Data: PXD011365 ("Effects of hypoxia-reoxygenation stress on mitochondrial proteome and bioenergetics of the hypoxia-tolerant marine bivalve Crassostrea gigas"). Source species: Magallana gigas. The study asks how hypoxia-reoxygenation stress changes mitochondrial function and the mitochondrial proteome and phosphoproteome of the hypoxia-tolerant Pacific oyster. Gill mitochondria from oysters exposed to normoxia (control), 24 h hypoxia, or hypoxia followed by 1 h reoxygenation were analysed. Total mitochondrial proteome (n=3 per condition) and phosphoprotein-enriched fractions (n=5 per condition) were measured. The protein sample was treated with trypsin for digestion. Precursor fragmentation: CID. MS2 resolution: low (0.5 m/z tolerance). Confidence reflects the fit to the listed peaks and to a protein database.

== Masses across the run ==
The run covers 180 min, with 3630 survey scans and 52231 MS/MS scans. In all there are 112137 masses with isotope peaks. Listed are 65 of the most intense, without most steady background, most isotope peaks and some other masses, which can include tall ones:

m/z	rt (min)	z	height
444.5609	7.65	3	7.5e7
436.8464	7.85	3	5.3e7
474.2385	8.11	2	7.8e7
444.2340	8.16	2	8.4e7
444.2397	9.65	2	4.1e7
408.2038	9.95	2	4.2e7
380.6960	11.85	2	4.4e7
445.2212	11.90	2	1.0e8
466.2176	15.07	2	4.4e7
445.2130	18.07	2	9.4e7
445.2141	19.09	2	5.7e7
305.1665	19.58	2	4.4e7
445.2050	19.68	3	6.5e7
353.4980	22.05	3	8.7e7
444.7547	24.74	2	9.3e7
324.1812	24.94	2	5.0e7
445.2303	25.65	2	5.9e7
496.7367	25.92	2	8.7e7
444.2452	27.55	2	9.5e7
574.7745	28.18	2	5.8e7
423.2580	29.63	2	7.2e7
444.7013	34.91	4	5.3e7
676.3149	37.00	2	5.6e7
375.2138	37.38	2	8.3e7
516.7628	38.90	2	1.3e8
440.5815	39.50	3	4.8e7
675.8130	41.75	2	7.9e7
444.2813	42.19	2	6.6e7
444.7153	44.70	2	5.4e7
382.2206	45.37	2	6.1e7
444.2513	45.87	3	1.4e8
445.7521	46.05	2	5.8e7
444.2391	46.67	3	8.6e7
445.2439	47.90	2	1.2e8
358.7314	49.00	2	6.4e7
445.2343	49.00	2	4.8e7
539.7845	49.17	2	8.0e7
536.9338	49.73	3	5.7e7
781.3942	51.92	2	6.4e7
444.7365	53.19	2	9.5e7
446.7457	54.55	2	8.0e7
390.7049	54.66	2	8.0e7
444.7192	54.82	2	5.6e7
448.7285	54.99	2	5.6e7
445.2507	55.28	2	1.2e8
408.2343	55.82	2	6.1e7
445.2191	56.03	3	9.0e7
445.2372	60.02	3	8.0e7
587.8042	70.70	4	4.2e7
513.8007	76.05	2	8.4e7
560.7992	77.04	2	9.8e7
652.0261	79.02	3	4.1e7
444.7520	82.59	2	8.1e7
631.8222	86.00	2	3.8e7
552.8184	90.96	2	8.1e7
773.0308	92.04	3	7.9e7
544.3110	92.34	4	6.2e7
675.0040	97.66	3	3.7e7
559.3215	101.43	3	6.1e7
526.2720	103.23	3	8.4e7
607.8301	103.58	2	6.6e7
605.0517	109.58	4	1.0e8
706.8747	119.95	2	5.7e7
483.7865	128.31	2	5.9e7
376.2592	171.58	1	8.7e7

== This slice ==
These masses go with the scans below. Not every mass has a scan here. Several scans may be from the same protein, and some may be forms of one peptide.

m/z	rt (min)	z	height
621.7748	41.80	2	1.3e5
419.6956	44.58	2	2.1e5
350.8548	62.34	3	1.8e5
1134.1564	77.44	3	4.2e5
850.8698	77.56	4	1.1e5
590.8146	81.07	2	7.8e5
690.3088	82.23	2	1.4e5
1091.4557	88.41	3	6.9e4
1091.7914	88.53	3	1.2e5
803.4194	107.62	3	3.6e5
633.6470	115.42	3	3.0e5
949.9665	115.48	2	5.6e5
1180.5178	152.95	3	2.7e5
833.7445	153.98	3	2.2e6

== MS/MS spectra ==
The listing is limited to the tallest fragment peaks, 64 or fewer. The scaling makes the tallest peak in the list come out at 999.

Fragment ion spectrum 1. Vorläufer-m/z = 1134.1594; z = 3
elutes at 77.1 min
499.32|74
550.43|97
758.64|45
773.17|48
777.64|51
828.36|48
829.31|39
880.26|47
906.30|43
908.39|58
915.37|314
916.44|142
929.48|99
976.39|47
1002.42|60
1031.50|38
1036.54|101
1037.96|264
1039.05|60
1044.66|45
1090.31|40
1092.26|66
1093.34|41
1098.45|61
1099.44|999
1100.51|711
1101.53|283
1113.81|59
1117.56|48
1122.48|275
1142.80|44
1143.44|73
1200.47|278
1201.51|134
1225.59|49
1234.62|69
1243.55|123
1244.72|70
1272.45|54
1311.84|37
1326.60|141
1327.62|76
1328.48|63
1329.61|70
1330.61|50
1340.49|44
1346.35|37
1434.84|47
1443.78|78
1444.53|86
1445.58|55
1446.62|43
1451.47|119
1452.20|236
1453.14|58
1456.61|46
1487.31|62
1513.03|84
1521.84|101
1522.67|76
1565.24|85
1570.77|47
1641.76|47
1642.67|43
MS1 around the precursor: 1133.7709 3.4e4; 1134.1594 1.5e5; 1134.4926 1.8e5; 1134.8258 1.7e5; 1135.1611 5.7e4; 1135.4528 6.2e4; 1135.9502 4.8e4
Suggested sequence: KVEAAPEEEDNNPFAEDADETPSPSQEDSPR
Confidence in the match: secure
Competing matches: none
Protein: Protein kinase C and casein kinase substrate in neurons protein 1 (A0A8W8N328, Magallana gigas)
What each peak is:
499.32|74 = b5
550.43|97 = y10²⁺
758.64|45 = unassigned
773.17|48 = unassigned
777.64|51 = unassigned
828.36|48 = unassigned
829.31|39 = unassigned
880.26|47 = y16²⁺
906.30|43 = unassigned
908.39|58 = unassigned
915.37|314 = y8
916.44|142 = y8 isotope
929.48|99 = unassigned
976.39|47 = unassigned
1002.42|60 = y9
1031.50|38 = unassigned
1036.54|101 = b19²⁺
1037.96|264 = y19²⁺
1039.05|60 = unassigned
1044.66|45 = unassigned
1090.31|40 = unassigned
1092.26|66 = unassigned
1093.34|41 = unassigned
1098.45|61 = b10
1099.44|999 = y10
1100.51|711 = y10 isotope
1101.53|283 = unassigned
1113.81|59 = unassigned
1117.56|48 = unassigned
1122.48|275 = unassigned
1142.80|44 = unassigned
1143.44|73 = unassigned
1200.47|278 = y11
1201.51|134 = y11 isotope
1225.59|49 = unassigned
1234.62|69 = unassigned
1243.55|123 = b23²⁺
1244.72|70 = unassigned
1272.45|54 = unassigned
1311.84|37 = unassigned
1326.60|141 = b12 or b25-H2O²⁺
1327.62|76 = unassigned
1328.48|63 = unassigned
1329.61|70 = unassigned
1330.61|50 = unassigned
1340.49|44 = unassigned
1346.35|37 = unassigned
1434.84|47 = unassigned
1443.78|78 = unassigned
1444.53|86 = y13
1445.58|55 = y13 isotope
1446.62|43 = unassigned
1451.47|119 = y26²⁺
1452.20|236 = unassigned
1453.14|58 = unassigned
1456.61|46 = unassigned
1487.31|62 = y27²⁺
1513.03|84 = b28-NH3²⁺ or b28-H2O²⁺
1521.84|101 = b28²⁺
1522.67|76 = unassigned
1565.24|85 = b29²⁺
1570.77|47 = b14
1641.76|47 = b15
1642.67|43 = b15 isotope

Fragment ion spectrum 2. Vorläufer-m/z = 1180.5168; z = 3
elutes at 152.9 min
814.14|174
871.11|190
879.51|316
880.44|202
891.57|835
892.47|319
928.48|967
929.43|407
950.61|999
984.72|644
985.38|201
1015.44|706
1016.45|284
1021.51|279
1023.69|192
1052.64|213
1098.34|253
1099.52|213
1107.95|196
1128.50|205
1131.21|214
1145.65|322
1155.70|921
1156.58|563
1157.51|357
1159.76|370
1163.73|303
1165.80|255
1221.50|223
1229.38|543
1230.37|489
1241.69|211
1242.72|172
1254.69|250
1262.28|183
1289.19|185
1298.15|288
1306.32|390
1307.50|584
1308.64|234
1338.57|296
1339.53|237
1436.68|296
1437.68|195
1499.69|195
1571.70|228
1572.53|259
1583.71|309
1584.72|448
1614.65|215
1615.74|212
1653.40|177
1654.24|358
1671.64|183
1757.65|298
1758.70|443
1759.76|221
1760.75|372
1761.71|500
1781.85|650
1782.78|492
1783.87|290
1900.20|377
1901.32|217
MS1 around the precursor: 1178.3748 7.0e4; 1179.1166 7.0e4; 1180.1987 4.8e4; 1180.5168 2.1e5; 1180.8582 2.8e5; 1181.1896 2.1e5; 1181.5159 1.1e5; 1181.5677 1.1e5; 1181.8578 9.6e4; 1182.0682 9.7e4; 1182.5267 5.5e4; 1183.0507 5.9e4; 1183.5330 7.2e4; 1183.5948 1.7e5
Suggested sequence: WWSTNHGNDMPMN(deam)WPTFEEYSPELQNISK
Confidence in the match: outside chance
Competing matches: WWSTNHGNDMPMNWPTFEEYSPELQNISK at M+1 (outside chance); WWSTNHGNDMPMNWPTFEEYSPELQN(deam)ISK (outside chance); WWSTNHGN(deam)DMPMNWPTFEEYSPELQNISK (outside chance)
Protein: Protein kinase C and casein kinase substrate in neurons protein 1 (A0A8W8N328, Magallana gigas), if the peptide is right
What each peak is under the best match:
814.14|174 = unassigned
871.11|190 = unassigned
879.51|316 = unassigned
880.44|202 = unassigned
891.57|835 = y15²⁺
892.47|319 = unassigned
928.48|967 = y8
929.43|407 = y8 isotope
950.61|999 = unassigned
984.72|644 = y16²⁺
985.38|201 = unassigned
1015.44|706 = y9
1016.45|284 = y9 isotope
1021.51|279 = unassigned
1023.69|192 = unassigned
1052.64|213 = b17²⁺
1098.34|253 = b9
1099.52|213 = b9 isotope
1107.95|196 = y18²⁺ or b18-H2O²⁺
1128.50|205 = unassigned
1131.21|214 = unassigned
1145.65|322 = unassigned
1155.70|921 = unassigned
1156.58|563 = unassigned
1157.51|357 = unassigned
1159.76|370 = unassigned
1163.73|303 = unassigned
1165.80|255 = unassigned
1221.50|223 = y20²⁺
1229.38|543 = b10
1230.37|489 = b10 isotope
1241.69|211 = unassigned
1242.72|172 = unassigned
1254.69|250 = unassigned
1262.28|183 = unassigned
1289.19|185 = unassigned
1298.15|288 = unassigned
1306.32|390 = b21²⁺
1307.50|584 = y11
1308.64|234 = y11 isotope
1338.57|296 = unassigned
1339.53|237 = unassigned
1436.68|296 = y12
1437.68|195 = y12 isotope
1499.69|195 = unassigned
1571.70|228 = unassigned
1572.53|259 = b13
1583.71|309 = y13
1584.72|448 = unassigned
1614.65|215 = unassigned
1615.74|212 = unassigned
1653.40|177 = unassigned
1654.24|358 = unassigned
1671.64|183 = unassigned
1757.65|298 = unassigned
1758.70|443 = b14
1759.76|221 = b14 isotope
1760.75|372 = unassigned
1761.71|500 = unassigned
1781.85|650 = y15
1782.78|492 = y15 isotope
1783.87|290 = unassigned
1900.20|377 = unassigned
1901.32|217 = unassigned

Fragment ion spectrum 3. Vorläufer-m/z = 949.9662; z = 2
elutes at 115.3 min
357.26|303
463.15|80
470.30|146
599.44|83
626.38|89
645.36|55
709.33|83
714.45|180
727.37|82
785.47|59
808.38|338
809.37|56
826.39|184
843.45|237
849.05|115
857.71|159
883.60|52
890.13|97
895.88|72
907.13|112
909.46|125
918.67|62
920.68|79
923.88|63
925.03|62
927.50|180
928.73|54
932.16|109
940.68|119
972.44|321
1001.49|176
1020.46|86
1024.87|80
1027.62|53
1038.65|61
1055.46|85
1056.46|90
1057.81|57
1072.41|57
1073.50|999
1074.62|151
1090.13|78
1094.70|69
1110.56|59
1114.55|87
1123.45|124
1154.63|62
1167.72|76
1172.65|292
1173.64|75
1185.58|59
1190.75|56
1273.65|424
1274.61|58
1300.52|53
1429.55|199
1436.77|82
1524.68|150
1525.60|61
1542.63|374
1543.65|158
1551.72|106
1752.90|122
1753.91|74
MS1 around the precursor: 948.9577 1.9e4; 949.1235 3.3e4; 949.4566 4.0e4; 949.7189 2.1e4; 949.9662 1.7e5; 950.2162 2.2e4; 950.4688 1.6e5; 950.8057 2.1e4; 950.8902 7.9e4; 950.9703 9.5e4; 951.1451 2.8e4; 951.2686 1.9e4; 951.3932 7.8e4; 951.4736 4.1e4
Suggested sequence: ALYDYTVTEEDELPLK
Confidence in the match: secure
Competing matches: none
Protein: Protein kinase C and casein kinase substrate in neurons protein 1 (A0A8W8N328, Magallana gigas)
What each peak is:
357.26|303 = y3
463.15|80 = b4
470.30|146 = y4
599.44|83 = y5
626.38|89 = b5
645.36|55 = unassigned
709.33|83 = b6-H2O
714.45|180 = y6
727.37|82 = b6
785.47|59 = unassigned
808.38|338 = b7-H2O
809.37|56 = unassigned
826.39|184 = b7
843.45|237 = y7
849.05|115 = y14-H2O²⁺
857.71|159 = unassigned
883.60|52 = unassigned
890.13|97 = unassigned
895.88|72 = unassigned
907.13|112 = unassigned
909.46|125 = b8-H2O
918.67|62 = unassigned
920.68|79 = unassigned
923.88|63 = unassigned
925.03|62 = unassigned
927.50|180 = b8
928.73|54 = unassigned
932.16|109 = unassigned
940.68|119 = unassigned
972.44|321 = y8
1001.49|176 = unassigned
1020.46|86 = unassigned
1024.87|80 = unassigned
1027.62|53 = unassigned
1038.65|61 = unassigned
1055.46|85 = y9-H2O
1056.46|90 = b9
1057.81|57 = unassigned
1072.41|57 = unassigned
1073.50|999 = y9
1074.62|151 = y9 isotope
1090.13|78 = unassigned
1094.70|69 = unassigned
1110.56|59 = unassigned
1114.55|87 = unassigned
1123.45|124 = unassigned
1154.63|62 = y10-H2O
1167.72|76 = unassigned
1172.65|292 = y10
1173.64|75 = y10 isotope
1185.58|59 = b10
1190.75|56 = unassigned
1273.65|424 = y11
1274.61|58 = y11 isotope
1300.52|53 = b11
1429.55|199 = b12
1436.77|82 = y12
1524.68|150 = b13-H2O
1525.60|61 = b13-H2O isotope
1542.63|374 = b13
1543.65|158 = b13 isotope
1551.72|106 = y13
1752.90|122 = b15
1753.91|74 = b15 isotope

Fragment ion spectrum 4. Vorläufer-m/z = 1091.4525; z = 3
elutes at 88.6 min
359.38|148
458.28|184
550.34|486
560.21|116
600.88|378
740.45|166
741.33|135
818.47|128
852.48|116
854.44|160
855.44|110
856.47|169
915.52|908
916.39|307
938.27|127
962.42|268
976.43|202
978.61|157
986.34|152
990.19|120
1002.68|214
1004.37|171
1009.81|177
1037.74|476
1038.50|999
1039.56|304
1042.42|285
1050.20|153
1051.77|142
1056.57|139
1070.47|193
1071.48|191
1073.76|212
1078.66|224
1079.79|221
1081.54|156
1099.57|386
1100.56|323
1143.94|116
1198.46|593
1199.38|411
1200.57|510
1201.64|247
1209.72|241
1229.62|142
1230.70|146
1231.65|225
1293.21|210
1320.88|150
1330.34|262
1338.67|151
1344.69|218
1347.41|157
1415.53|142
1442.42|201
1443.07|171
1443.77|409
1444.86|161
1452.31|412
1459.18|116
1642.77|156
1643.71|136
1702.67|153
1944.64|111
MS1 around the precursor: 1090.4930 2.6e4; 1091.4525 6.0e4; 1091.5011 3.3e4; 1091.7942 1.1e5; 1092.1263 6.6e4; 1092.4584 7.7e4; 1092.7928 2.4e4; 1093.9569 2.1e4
Against scan 1, this peptide measures about 128.12 Da lighter. Recurring here: scan 1's y8, y9, y10, y10²⁺ and y11.
Suggested sequence: VEAAPEEEDNNPFAEDADETPSPSQEDSPR
Confidence in the match: probable
Competing matches: none
Protein: Protein kinase C and casein kinase substrate in neurons protein 1 (A0A8W8N328, Magallana gigas)
What each peak is:
359.38|148 = y3
458.28|184 = y8²⁺
550.34|486 = y10²⁺
560.21|116 = unassigned
600.88|378 = y11²⁺
740.45|166 = unassigned
741.33|135 = unassigned
818.47|128 = y7
852.48|116 = unassigned
854.44|160 = unassigned
855.44|110 = unassigned
856.47|169 = unassigned
915.52|908 = y8
916.39|307 = y8 isotope
938.27|127 = unassigned
962.42|268 = unassigned
976.43|202 = unassigned
978.61|157 = unassigned
986.34|152 = unassigned
990.19|120 = unassigned
1002.68|214 = y9
1004.37|171 = unassigned
1009.81|177 = unassigned
1037.74|476 = unassigned
1038.50|999 = unassigned
1039.56|304 = unassigned
1042.42|285 = unassigned
1050.20|153 = unassigned
1051.77|142 = unassigned
1056.57|139 = a10
1070.47|193 = unassigned
1071.48|191 = unassigned
1073.76|212 = unassigned
1078.66|224 = b20-H2O²⁺
1079.79|221 = unassigned
1081.54|156 = y10-H2O
1099.57|386 = y10
1100.56|323 = y10 isotope
1143.94|116 = unassigned
1198.46|593 = b11
1199.38|411 = b11 isotope
1200.57|510 = y11
1201.64|247 = y11 isotope
1209.72|241 = y22²⁺
1229.62|142 = unassigned
1230.70|146 = unassigned
1231.65|225 = unassigned
1293.21|210 = unassigned
1320.88|150 = unassigned
1330.34|262 = unassigned
1338.67|151 = y24²⁺
1344.69|218 = unassigned
1347.41|157 = unassigned
1415.53|142 = unassigned
1442.42|201 = unassigned
1443.07|171 = unassigned
1443.77|409 = unassigned
1444.86|161 = unassigned
1452.31|412 = unassigned
1459.18|116 = unassigned
1642.77|156 = b15
1643.71|136 = b15 isotope
1702.67|153 = unassigned
1944.64|111 = unassigned

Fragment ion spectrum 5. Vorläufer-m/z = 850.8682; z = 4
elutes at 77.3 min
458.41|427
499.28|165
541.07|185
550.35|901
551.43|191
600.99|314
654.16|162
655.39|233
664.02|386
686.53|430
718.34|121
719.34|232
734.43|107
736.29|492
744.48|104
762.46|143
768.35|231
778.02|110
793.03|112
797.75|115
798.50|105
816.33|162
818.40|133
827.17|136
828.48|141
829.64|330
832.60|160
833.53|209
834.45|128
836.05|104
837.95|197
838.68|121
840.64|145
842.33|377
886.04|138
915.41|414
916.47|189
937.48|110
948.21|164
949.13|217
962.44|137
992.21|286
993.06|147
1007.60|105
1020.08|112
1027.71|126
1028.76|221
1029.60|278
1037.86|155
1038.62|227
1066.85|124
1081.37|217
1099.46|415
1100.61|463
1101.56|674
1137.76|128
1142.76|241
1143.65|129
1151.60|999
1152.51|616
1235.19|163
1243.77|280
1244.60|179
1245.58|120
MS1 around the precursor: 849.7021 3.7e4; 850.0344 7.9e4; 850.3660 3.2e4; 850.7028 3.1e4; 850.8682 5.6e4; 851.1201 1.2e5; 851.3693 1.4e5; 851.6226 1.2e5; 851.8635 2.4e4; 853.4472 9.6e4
The same neutral mass as scan 1, at another charge and at about the same time. Recurring here: that scan's b5, b23²⁺, y8, y10 and y19²⁺.
Suggested sequence: KVEAAPEEEDNNPFAEDADETPSPSQEDSPR
Confidence in the match: uncertain
Competing matches: none
Protein: Protein kinase C and casein kinase substrate in neurons protein 1 (A0A8W8N328, Magallana gigas), if the peptide is right
What each peak is:
458.41|427 = y8²⁺
499.28|165 = b5
541.07|185 = unassigned
550.35|901 = unassigned
551.43|191 = unassigned
600.99|314 = y11²⁺
654.16|162 = unassigned
655.39|233 = unassigned
664.02|386 = b12²⁺
686.53|430 = unassigned
718.34|121 = unassigned
719.34|232 = unassigned
734.43|107 = unassigned
736.29|492 = unassigned
744.48|104 = unassigned
762.46|143 = unassigned
768.35|231 = unassigned
778.02|110 = unassigned
793.03|112 = unassigned
797.75|115 = unassigned
798.50|105 = unassigned
816.33|162 = unassigned
818.40|133 = y7
827.17|136 = unassigned
828.48|141 = unassigned
829.64|330 = unassigned
832.60|160 = unassigned
833.53|209 = unassigned
834.45|128 = unassigned
836.05|104 = unassigned
837.95|197 = unassigned
838.68|121 = unassigned
840.64|145 = unassigned
842.33|377 = unassigned
886.04|138 = b16²⁺
915.41|414 = y8
916.47|189 = y8 isotope
937.48|110 = unassigned
948.21|164 = unassigned
949.13|217 = unassigned
962.44|137 = unassigned
992.21|286 = unassigned
993.06|147 = unassigned
1007.60|105 = unassigned
1020.08|112 = unassigned
1027.71|126 = unassigned
1028.76|221 = unassigned
1029.60|278 = unassigned
1037.86|155 = y19²⁺
1038.62|227 = unassigned
1066.85|124 = unassigned
1081.37|217 = b10-NH3 or y10-H2O
1099.46|415 = y10
1100.61|463 = unassigned
1101.56|674 = unassigned
1137.76|128 = unassigned
1142.76|241 = unassigned
1143.65|129 = unassigned
1151.60|999 = b21²⁺
1152.51|616 = unassigned
1235.19|163 = unassigned
1243.77|280 = b23²⁺
1244.60|179 = unassigned
1245.58|120 = unassigned

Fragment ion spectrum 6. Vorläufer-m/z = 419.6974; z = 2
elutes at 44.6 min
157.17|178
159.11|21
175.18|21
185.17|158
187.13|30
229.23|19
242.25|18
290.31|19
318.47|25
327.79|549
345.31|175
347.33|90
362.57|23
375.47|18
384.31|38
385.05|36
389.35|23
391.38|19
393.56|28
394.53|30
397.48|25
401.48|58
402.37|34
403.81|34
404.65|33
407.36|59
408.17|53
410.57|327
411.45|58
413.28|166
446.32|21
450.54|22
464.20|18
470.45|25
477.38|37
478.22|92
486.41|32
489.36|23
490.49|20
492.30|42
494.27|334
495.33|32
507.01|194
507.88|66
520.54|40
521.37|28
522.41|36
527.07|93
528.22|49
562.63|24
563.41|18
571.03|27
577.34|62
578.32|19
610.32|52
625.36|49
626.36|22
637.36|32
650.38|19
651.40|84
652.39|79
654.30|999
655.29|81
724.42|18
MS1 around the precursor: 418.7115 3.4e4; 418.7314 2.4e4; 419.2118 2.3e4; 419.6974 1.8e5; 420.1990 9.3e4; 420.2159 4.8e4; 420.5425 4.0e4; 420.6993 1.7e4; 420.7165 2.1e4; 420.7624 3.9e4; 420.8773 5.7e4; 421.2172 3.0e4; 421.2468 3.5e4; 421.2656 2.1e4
Suggested sequence: AIC(cam)FGDR
Confidence in the match: probable
Competing matches: none
Protein: thioredoxin-disulfide reductase (NADPH) (A0A8W8JQA9, Magallana gigas)
What each peak is:
157.17|178 = a2 or y1-H2O
159.11|21 = unassigned
175.18|21 = y1
185.17|158 = b2
187.13|30 = unassigned
229.23|19 = unassigned
242.25|18 = unassigned
290.31|19 = unassigned
318.47|25 = unassigned
327.79|549 = y5²⁺
345.31|175 = b3
347.33|90 = y3
362.57|23 = unassigned
375.47|18 = unassigned
384.31|38 = unassigned
385.05|36 = unassigned
389.35|23 = unassigned
391.38|19 = unassigned
393.56|28 = unassigned
394.53|30 = unassigned
397.48|25 = unassigned
401.48|58 = unassigned
402.37|34 = unassigned
403.81|34 = unassigned
404.65|33 = unassigned
407.36|59 = unassigned
408.17|53 = unassigned
410.57|327 = prec-H2O²⁺
411.45|58 = unassigned
413.28|166 = unassigned
446.32|21 = unassigned
450.54|22 = unassigned
464.20|18 = unassigned
470.45|25 = unassigned
477.38|37 = unassigned
478.22|92 = unassigned
486.41|32 = unassigned
489.36|23 = unassigned
490.49|20 = unassigned
492.30|42 = b4
494.27|334 = y4
495.33|32 = y4 isotope
507.01|194 = unassigned
507.88|66 = unassigned
520.54|40 = unassigned
521.37|28 = unassigned
522.41|36 = unassigned
527.07|93 = unassigned
528.22|49 = unassigned
562.63|24 = unassigned
563.41|18 = unassigned
571.03|27 = unassigned
577.34|62 = unassigned
578.32|19 = unassigned
610.32|52 = unassigned
625.36|49 = unassigned
626.36|22 = unassigned
637.36|32 = unassigned
650.38|19 = unassigned
651.40|84 = unassigned
652.39|79 = unassigned
654.30|999 = y5
655.29|81 = y5 isotope
724.42|18 = unassigned

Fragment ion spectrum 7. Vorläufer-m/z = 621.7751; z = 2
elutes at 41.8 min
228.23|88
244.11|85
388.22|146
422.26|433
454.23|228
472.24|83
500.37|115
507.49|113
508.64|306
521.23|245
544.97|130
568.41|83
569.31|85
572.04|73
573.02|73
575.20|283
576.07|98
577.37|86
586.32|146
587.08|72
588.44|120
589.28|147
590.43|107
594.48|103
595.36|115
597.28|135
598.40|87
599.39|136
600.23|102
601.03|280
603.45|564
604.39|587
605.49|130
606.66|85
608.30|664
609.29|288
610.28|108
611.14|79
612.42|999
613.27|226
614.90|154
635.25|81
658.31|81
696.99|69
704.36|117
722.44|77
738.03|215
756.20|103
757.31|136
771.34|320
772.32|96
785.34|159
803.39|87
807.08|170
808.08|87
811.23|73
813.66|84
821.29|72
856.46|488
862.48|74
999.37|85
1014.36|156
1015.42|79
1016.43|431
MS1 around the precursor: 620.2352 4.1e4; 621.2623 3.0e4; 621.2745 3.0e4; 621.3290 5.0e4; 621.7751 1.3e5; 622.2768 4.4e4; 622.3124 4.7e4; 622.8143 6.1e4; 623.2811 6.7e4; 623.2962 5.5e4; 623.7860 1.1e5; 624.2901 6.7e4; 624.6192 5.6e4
Suggested sequence: EVDQYSVC(cam)SR
Confidence in the match: secure
Competing matches: none
Protein: EB domain-containing protein (A0A8W8MAH4, Magallana gigas)
What each peak is:
228.23|88 = unassigned
244.11|85 = y2-H2O
388.22|146 = unassigned
422.26|433 = y3
454.23|228 = b4-H2O
472.24|83 = b4
500.37|115 = unassigned
507.49|113 = unassigned
508.64|306 = unassigned
521.23|245 = y4
544.97|130 = unassigned
568.41|83 = unassigned
569.31|85 = unassigned
572.04|73 = unassigned
573.02|73 = unassigned
575.20|283 = unassigned
576.07|98 = unassigned
577.37|86 = unassigned
586.32|146 = unassigned
587.08|72 = unassigned
588.44|120 = unassigned
589.28|147 = unassigned
590.43|107 = unassigned
594.48|103 = unassigned
595.36|115 = unassigned
597.28|135 = unassigned
598.40|87 = unassigned
599.39|136 = unassigned
600.23|102 = unassigned
601.03|280 = unassigned
603.45|564 = unassigned
604.39|587 = unassigned
605.49|130 = unassigned
606.66|85 = unassigned
608.30|664 = y5
609.29|288 = y5 isotope
610.28|108 = unassigned
611.14|79 = unassigned
612.42|999 = prec-H2O²⁺
613.27|226 = unassigned
614.90|154 = unassigned
635.25|81 = b5
658.31|81 = unassigned
696.99|69 = unassigned
704.36|117 = b6-H2O
722.44|77 = b6
738.03|215 = unassigned
756.20|103 = unassigned
757.31|136 = unassigned
771.34|320 = y6
772.32|96 = y6 isotope
785.34|159 = unassigned
803.39|87 = b7-H2O
807.08|170 = unassigned
808.08|87 = unassigned
811.23|73 = unassigned
813.66|84 = unassigned
821.29|72 = b7
856.46|488 = unassigned
862.48|74 = unassigned
999.37|85 = unassigned
1014.36|156 = y8
1015.42|79 = y8 isotope
1016.43|431 = unassigned

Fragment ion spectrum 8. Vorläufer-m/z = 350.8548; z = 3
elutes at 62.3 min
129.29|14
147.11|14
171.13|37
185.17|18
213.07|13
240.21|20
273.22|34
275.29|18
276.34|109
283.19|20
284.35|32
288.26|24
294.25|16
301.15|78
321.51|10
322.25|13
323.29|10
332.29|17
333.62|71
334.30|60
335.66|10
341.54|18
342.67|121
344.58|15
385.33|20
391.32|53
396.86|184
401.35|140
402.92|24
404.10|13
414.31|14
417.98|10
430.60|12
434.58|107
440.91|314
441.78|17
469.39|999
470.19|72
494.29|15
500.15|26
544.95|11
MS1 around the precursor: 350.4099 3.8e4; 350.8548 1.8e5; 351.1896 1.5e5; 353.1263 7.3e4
Suggested sequence: LGVDDFEKK
Confidence in the match: secure
Competing matches: none
Protein: Uncharacterized protein (A0A8W8KSV2, Magallana gigas)
What each peak is:
129.29|14 = unassigned
147.11|14 = unassigned
171.13|37 = b2
185.17|18 = unassigned
213.07|13 = unassigned
240.21|20 = unassigned
273.22|34 = unassigned
275.29|18 = unassigned
276.34|109 = y4²⁺
283.19|20 = unassigned
284.35|32 = unassigned
288.26|24 = unassigned
294.25|16 = unassigned
301.15|78 = unassigned
321.51|10 = unassigned
322.25|13 = unassigned
323.29|10 = unassigned
332.29|17 = unassigned
333.62|71 = y5²⁺
334.30|60 = unassigned
335.66|10 = unassigned
341.54|18 = unassigned
342.67|121 = unassigned
344.58|15 = unassigned
385.33|20 = unassigned
391.32|53 = y6²⁺
396.86|184 = unassigned
401.35|140 = unassigned
402.92|24 = unassigned
404.10|13 = unassigned
414.31|14 = unassigned
417.98|10 = unassigned
430.60|12 = unassigned
434.58|107 = unassigned
440.91|314 = y7²⁺
441.78|17 = unassigned
469.39|999 = y8²⁺
470.19|72 = unassigned
494.29|15 = unassigned
500.15|26 = b5
544.95|11 = unassigned

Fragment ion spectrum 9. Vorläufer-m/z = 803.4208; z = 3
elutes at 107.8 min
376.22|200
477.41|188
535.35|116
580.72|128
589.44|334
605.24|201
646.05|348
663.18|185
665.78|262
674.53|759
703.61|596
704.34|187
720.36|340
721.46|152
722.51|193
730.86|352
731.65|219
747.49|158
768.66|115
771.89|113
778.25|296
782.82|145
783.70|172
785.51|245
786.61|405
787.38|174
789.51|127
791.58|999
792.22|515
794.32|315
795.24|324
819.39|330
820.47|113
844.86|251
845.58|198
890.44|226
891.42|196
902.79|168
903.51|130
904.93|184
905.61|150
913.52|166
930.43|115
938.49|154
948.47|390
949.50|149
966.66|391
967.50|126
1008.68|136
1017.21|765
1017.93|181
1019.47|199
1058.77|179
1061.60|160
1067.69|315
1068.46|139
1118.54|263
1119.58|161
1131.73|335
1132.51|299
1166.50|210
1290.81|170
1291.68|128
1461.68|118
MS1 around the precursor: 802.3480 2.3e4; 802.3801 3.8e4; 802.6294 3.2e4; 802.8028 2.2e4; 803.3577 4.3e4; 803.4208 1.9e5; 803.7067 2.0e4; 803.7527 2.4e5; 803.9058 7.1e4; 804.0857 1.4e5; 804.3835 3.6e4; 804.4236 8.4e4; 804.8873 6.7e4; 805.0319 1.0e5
Suggested sequence: HAVTNNLNLEALGIEVDQTTQK
Confidence in the match: secure
Competing matches: none
Protein: thioredoxin-disulfide reductase (NADPH) (A0A8W8JQA9, Magallana gigas)
What each peak is:
376.22|200 = y3
477.41|188 = y4
535.35|116 = unassigned
580.72|128 = unassigned
589.44|334 = b11²⁺
605.24|201 = y5
646.05|348 = b12²⁺
663.18|185 = unassigned
665.78|262 = unassigned
674.53|759 = b13²⁺
703.61|596 = unassigned
704.34|187 = unassigned
720.36|340 = y6
721.46|152 = y6 isotope
722.51|193 = unassigned
730.86|352 = b14²⁺
731.65|219 = unassigned
747.49|158 = unassigned
768.66|115 = unassigned
771.89|113 = unassigned
778.25|296 = unassigned
782.82|145 = unassigned
783.70|172 = unassigned
785.51|245 = unassigned
786.61|405 = b15-H2O²⁺
787.38|174 = unassigned
789.51|127 = unassigned
791.58|999 = unassigned
792.22|515 = unassigned
794.32|315 = unassigned
795.24|324 = b15²⁺
819.39|330 = y7
820.47|113 = y7 isotope
844.86|251 = b16²⁺
845.58|198 = unassigned
890.44|226 = unassigned
891.42|196 = unassigned
902.79|168 = b17²⁺
903.51|130 = unassigned
904.93|184 = unassigned
905.61|150 = unassigned
913.52|166 = unassigned
930.43|115 = y8-H2O
938.49|154 = unassigned
948.47|390 = y8
949.50|149 = y8 isotope
966.66|391 = b18²⁺
967.50|126 = unassigned
1008.68|136 = unassigned
1017.21|765 = b19²⁺
1017.93|181 = unassigned
1019.47|199 = unassigned
1058.77|179 = b20-H2O²⁺
1061.60|160 = y9
1067.69|315 = b20²⁺
1068.46|139 = unassigned
1118.54|263 = y10
1119.58|161 = y10 isotope
1131.73|335 = b21²⁺
1132.51|299 = unassigned
1166.50|210 = unassigned
1290.81|170 = b12
1291.68|128 = b12 isotope
1461.68|118 = unassigned

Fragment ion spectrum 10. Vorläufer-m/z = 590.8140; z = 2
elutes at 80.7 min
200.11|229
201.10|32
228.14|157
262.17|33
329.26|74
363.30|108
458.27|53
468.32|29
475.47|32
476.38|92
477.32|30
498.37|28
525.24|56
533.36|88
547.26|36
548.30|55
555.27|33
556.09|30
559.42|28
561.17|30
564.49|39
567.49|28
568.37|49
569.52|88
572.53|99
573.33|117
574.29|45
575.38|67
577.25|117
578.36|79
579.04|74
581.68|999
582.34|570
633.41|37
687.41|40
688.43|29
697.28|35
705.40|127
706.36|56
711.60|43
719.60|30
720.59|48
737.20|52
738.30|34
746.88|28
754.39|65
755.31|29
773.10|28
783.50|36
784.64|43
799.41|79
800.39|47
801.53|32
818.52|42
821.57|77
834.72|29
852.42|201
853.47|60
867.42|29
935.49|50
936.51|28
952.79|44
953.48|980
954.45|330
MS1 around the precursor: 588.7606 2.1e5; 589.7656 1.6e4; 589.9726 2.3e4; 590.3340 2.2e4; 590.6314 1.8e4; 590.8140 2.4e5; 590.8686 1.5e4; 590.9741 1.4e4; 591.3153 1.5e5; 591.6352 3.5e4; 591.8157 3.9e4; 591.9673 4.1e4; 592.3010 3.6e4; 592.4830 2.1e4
Suggested sequence: QVTFDKVTDK
Confidence in the match: secure
Competing matches: none
Protein: MI domain-containing protein (A0A8W8JEZ5, Magallana gigas)
What each peak is:
200.11|229 = a2
201.10|32 = unassigned
228.14|157 = b2
262.17|33 = y2
329.26|74 = b3
363.30|108 = y3
458.27|53 = b4-H2O
468.32|29 = unassigned
475.47|32 = unassigned
476.38|92 = b4
477.32|30 = unassigned
498.37|28 = unassigned
525.24|56 = unassigned
533.36|88 = unassigned
547.26|36 = unassigned
548.30|55 = unassigned
555.27|33 = unassigned
556.09|30 = unassigned
559.42|28 = unassigned
561.17|30 = unassigned
564.49|39 = unassigned
567.49|28 = unassigned
568.37|49 = unassigned
569.52|88 = unassigned
572.53|99 = unassigned
573.33|117 = y5-NH3 or b5-H2O
574.29|45 = unassigned
575.38|67 = unassigned
577.25|117 = unassigned
578.36|79 = unassigned
579.04|74 = unassigned
581.68|999 = prec-H2O²⁺
582.34|570 = unassigned
633.41|37 = unassigned
687.41|40 = y6-H2O
688.43|29 = unassigned
697.28|35 = unassigned
705.40|127 = y6
706.36|56 = y6 isotope
711.60|43 = unassigned
719.60|30 = unassigned
720.59|48 = unassigned
737.20|52 = unassigned
738.30|34 = unassigned
746.88|28 = unassigned
754.39|65 = unassigned
755.31|29 = unassigned
773.10|28 = unassigned
783.50|36 = unassigned
784.64|43 = unassigned
799.41|79 = unassigned
800.39|47 = unassigned
801.53|32 = unassigned
818.52|42 = b7
821.57|77 = unassigned
834.72|29 = unassigned
852.42|201 = y7
853.47|60 = y7 isotope
867.42|29 = unassigned
935.49|50 = y8-H2O
936.51|28 = unassigned
952.79|44 = unassigned
953.48|980 = y8
954.45|330 = y8 isotope

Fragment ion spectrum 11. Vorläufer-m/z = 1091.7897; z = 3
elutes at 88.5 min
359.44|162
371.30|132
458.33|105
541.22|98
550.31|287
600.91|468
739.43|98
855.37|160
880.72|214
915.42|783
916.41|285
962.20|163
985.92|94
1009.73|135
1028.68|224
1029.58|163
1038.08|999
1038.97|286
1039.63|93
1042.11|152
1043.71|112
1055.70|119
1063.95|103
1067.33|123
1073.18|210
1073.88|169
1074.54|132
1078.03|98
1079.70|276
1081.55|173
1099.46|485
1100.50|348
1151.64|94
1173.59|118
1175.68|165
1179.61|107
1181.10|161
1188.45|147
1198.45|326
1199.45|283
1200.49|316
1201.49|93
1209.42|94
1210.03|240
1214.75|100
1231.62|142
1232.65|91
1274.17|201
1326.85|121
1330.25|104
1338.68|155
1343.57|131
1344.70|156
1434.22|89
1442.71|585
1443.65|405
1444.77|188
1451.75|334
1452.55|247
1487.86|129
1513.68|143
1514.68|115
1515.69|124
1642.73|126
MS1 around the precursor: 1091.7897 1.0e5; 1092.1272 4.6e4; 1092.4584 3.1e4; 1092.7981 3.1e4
Suggested sequence: VEAAPEEEDNNPFAEDADETPSPSQEDSPR at M+1
Confidence in the match: probable
Competing matches: none
Protein: Protein kinase C and casein kinase substrate in neurons protein 1 (A0A8W8N328, Magallana gigas)
What each peak is:
359.44|162 = unassigned
371.30|132 = b4
458.33|105 = y8²⁺
541.22|98 = unassigned
550.31|287 = y10²⁺
600.91|468 = y11²⁺
739.43|98 = unassigned
855.37|160 = b8
880.72|214 = y16²⁺
915.42|783 = y8
916.41|285 = y8 isotope
962.20|163 = unassigned
985.92|94 = unassigned
1009.73|135 = unassigned
1028.68|224 = unassigned
1029.58|163 = unassigned
1038.08|999 = y19²⁺
1038.97|286 = unassigned
1039.63|93 = unassigned
1042.11|152 = unassigned
1043.71|112 = unassigned
1055.70|119 = unassigned
1063.95|103 = unassigned
1067.33|123 = unassigned
1073.18|210 = unassigned
1073.88|169 = unassigned
1074.54|132 = unassigned
1078.03|98 = unassigned
1079.70|276 = unassigned
1081.55|173 = y10-H2O
1099.46|485 = y10
1100.50|348 = y10 isotope
1151.64|94 = unassigned
1173.59|118 = unassigned
1175.68|165 = unassigned
1179.61|107 = b22²⁺
1181.10|161 = unassigned
1188.45|147 = unassigned
1198.45|326 = b11
1199.45|283 = b11 isotope
1200.49|316 = y11
1201.49|93 = y11 isotope
1209.42|94 = y22²⁺
1210.03|240 = unassigned
1214.75|100 = unassigned
1231.62|142 = unassigned
1232.65|91 = unassigned
1274.17|201 = y23²⁺
1326.85|121 = unassigned
1330.25|104 = unassigned
1338.68|155 = y24²⁺
1343.57|131 = unassigned
1344.70|156 = unassigned
1434.22|89 = unassigned
1442.71|585 = b13 or y26-H2O²⁺
1443.65|405 = unassigned
1444.77|188 = unassigned
1451.75|334 = y26²⁺
1452.55|247 = unassigned
1487.86|129 = unassigned
1513.68|143 = b14
1514.68|115 = b14 isotope
1515.69|124 = y14
1642.73|126 = b15

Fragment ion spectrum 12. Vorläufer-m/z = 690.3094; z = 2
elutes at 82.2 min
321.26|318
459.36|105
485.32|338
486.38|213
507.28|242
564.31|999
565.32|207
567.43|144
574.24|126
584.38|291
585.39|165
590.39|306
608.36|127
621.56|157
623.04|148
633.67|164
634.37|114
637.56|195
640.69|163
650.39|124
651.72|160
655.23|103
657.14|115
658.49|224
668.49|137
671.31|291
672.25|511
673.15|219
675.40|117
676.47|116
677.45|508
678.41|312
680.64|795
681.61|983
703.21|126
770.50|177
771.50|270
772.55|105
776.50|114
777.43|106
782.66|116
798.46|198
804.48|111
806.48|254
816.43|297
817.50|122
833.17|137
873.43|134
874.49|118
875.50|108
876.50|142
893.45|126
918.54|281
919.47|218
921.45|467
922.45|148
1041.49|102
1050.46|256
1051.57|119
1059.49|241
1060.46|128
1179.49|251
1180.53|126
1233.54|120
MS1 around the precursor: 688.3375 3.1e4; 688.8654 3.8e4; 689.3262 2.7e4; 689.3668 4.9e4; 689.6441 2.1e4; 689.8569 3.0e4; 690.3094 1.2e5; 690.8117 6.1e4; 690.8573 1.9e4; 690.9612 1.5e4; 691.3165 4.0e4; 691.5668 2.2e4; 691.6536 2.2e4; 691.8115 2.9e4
Suggested sequence: LSEEDELGWC(pam)K
Confidence in the match: probable
Competing matches: none
Protein: Protein kinase C and casein kinase substrate in neurons protein 1 (A0A8W8N328, Magallana gigas)
What each peak is:
321.26|318 = y2
459.36|105 = b4
485.32|338 = unassigned
486.38|213 = unassigned
507.28|242 = y3
564.31|999 = y4
565.32|207 = y4 isotope
567.43|144 = unassigned
574.24|126 = b5
584.38|291 = unassigned
585.39|165 = unassigned
590.39|306 = y9²⁺
608.36|127 = unassigned
621.56|157 = unassigned
623.04|148 = unassigned
633.67|164 = unassigned
634.37|114 = unassigned
637.56|195 = unassigned
640.69|163 = unassigned
650.39|124 = unassigned
651.72|160 = unassigned
655.23|103 = unassigned
657.14|115 = unassigned
658.49|224 = unassigned
668.49|137 = unassigned
671.31|291 = unassigned
672.25|511 = unassigned
673.15|219 = unassigned
675.40|117 = unassigned
676.47|116 = unassigned
677.45|508 = y5
678.41|312 = unassigned
680.64|795 = unassigned
681.61|983 = prec-H2O²⁺
703.21|126 = unassigned
770.50|177 = unassigned
771.50|270 = unassigned
772.55|105 = unassigned
776.50|114 = unassigned
777.43|106 = unassigned
782.66|116 = unassigned
798.46|198 = b7-H2O
804.48|111 = unassigned
806.48|254 = y6
816.43|297 = b7
817.50|122 = b7 isotope
833.17|137 = unassigned
873.43|134 = b8
874.49|118 = unassigned
875.50|108 = unassigned
876.50|142 = unassigned
893.45|126 = unassigned
918.54|281 = unassigned
919.47|218 = unassigned
921.45|467 = y7
922.45|148 = y7 isotope
1041.49|102 = b9-H2O
1050.46|256 = y8
1051.57|119 = y8 isotope
1059.49|241 = b9
1060.46|128 = b9 isotope
1179.49|251 = y9
1180.53|126 = y9 isotope
1233.54|120 = b10

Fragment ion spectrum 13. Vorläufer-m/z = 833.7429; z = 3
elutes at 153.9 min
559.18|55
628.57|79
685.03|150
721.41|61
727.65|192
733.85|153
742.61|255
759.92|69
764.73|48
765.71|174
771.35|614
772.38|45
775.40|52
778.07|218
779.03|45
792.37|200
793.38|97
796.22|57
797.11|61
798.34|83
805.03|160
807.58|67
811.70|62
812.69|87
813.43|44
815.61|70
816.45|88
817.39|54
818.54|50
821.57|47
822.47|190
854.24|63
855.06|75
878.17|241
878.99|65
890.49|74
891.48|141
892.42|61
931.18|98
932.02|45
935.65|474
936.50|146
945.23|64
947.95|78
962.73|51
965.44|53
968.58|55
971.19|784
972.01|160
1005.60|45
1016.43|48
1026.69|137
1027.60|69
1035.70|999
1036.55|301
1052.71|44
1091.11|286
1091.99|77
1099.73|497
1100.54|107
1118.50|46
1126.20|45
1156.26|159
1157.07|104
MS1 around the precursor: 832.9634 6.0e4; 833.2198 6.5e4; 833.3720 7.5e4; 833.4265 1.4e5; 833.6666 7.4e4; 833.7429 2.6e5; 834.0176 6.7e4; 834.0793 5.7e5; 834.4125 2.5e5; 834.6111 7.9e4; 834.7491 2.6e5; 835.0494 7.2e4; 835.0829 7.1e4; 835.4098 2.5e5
Suggested sequence: GMLQEADSLADLHNLVADNLMTK
Confidence in the match: secure
Competing matches: none
Protein: Protein kinase C and casein kinase substrate in neurons protein 1 (A0A8W8N328, Magallana gigas)
What each peak is:
559.18|55 = b5
628.57|79 = y11²⁺
685.03|150 = y12²⁺
721.41|61 = y6
727.65|192 = unassigned
733.85|153 = unassigned
742.61|255 = y13²⁺
759.92|69 = unassigned
764.73|48 = unassigned
765.71|174 = unassigned
771.35|614 = y21³⁺
772.38|45 = unassigned
775.40|52 = unassigned
778.07|218 = y14²⁺
779.03|45 = unassigned
792.37|200 = y7
793.38|97 = y7 isotope
796.22|57 = unassigned
797.11|61 = unassigned
798.34|83 = unassigned
805.03|160 = b15²⁺
807.58|67 = unassigned
811.70|62 = unassigned
812.69|87 = unassigned
813.43|44 = unassigned
815.61|70 = unassigned
816.45|88 = unassigned
817.39|54 = unassigned
818.54|50 = unassigned
821.57|47 = unassigned
822.47|190 = unassigned
854.24|63 = unassigned
855.06|75 = unassigned
878.17|241 = y16²⁺
878.99|65 = unassigned
890.49|74 = unassigned
891.48|141 = y8
892.42|61 = y8 isotope
931.18|98 = unassigned
932.02|45 = unassigned
935.65|474 = y17²⁺
936.50|146 = unassigned
945.23|64 = unassigned
947.95|78 = unassigned
962.73|51 = unassigned
965.44|53 = unassigned
968.58|55 = unassigned
971.19|784 = y18²⁺
972.01|160 = unassigned
1005.60|45 = unassigned
1016.43|48 = b10
1026.69|137 = y19-H2O²⁺
1027.60|69 = unassigned
1035.70|999 = y19²⁺
1036.55|301 = unassigned
1052.71|44 = unassigned
1091.11|286 = unassigned
1091.99|77 = unassigned
1099.73|497 = y20²⁺
1100.54|107 = unassigned
1118.50|46 = y10
1126.20|45 = unassigned
1156.26|159 = y21²⁺
1157.07|104 = unassigned

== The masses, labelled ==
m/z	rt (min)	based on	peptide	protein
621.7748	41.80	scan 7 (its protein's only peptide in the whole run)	EVDQYSVC(cam)SR	EB domain-containing protein (A0A8W8MAH4) (rests on one peptide)
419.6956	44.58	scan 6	AIC(cam)FGDR	thioredoxin-disulfide reductase (NADPH) (A0A8W8JQA9)
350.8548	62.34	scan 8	LGVDDFEKK	Uncharacterized protein (A0A8W8KSV2)
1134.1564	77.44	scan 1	KVEAAPEEEDNNPFAEDADETPSPSQEDSPR	Protein kinase C and casein kinase substrate in neurons protein 1 (A0A8W8N328)
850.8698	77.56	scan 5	KVEAAPEEEDNNPFAEDADETPSPSQEDSPR (uncertain)	Protein kinase C and casein kinase substrate in neurons protein 1 (A0A8W8N328), if the peptide is right
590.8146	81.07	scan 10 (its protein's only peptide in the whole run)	QVTFDKVTDK	MI domain-containing protein (A0A8W8JEZ5) (rests on one peptide)
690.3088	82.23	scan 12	LSEEDELGWC(pam)K	Protein kinase C and casein kinase substrate in neurons protein 1 (A0A8W8N328)
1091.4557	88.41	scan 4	VEAAPEEEDNNPFAEDADETPSPSQEDSPR	Protein kinase C and casein kinase substrate in neurons protein 1 (A0A8W8N328)
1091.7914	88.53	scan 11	VEAAPEEEDNNPFAEDADETPSPSQEDSPR at M+1	Protein kinase C and casein kinase substrate in neurons protein 1 (A0A8W8N328)
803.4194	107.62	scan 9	HAVTNNLNLEALGIEVDQTTQK	thioredoxin-disulfide reductase (NADPH) (A0A8W8JQA9)
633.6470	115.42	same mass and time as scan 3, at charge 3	ALYDYTVTEEDELPLK	Protein kinase C and casein kinase substrate in neurons protein 1 (A0A8W8N328)
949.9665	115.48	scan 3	ALYDYTVTEEDELPLK	Protein kinase C and casein kinase substrate in neurons protein 1 (A0A8W8N328)
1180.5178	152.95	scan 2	WWSTNHGNDMPMN(deam)WPTFEEYSPELQNISK (only a guess)	Protein kinase C and casein kinase substrate in neurons protein 1 (A0A8W8N328), if the peptide is right
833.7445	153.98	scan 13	GMLQEADSLADLHNLVADNLMTK	Protein kinase C and casein kinase substrate in neurons protein 1 (A0A8W8N328)

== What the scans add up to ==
- Scans 1, 3, 4, 11, 12 and 13: 5 peptides of Protein kinase C and casein kinase substrate in neurons protein 1 (A0A8W8N328, Magallana gigas). These scans cover residues 82-104, 383-413, 425-440 and 448-458 of its 476 residues. Scans 2 and 5 may belong here too.
- Scans 6 and 9: 2 peptides of thioredoxin-disulfide reductase (NADPH) (A0A8W8JQA9, Magallana gigas). These scans cover residues 310-331 and 444-450 of its 513 residues.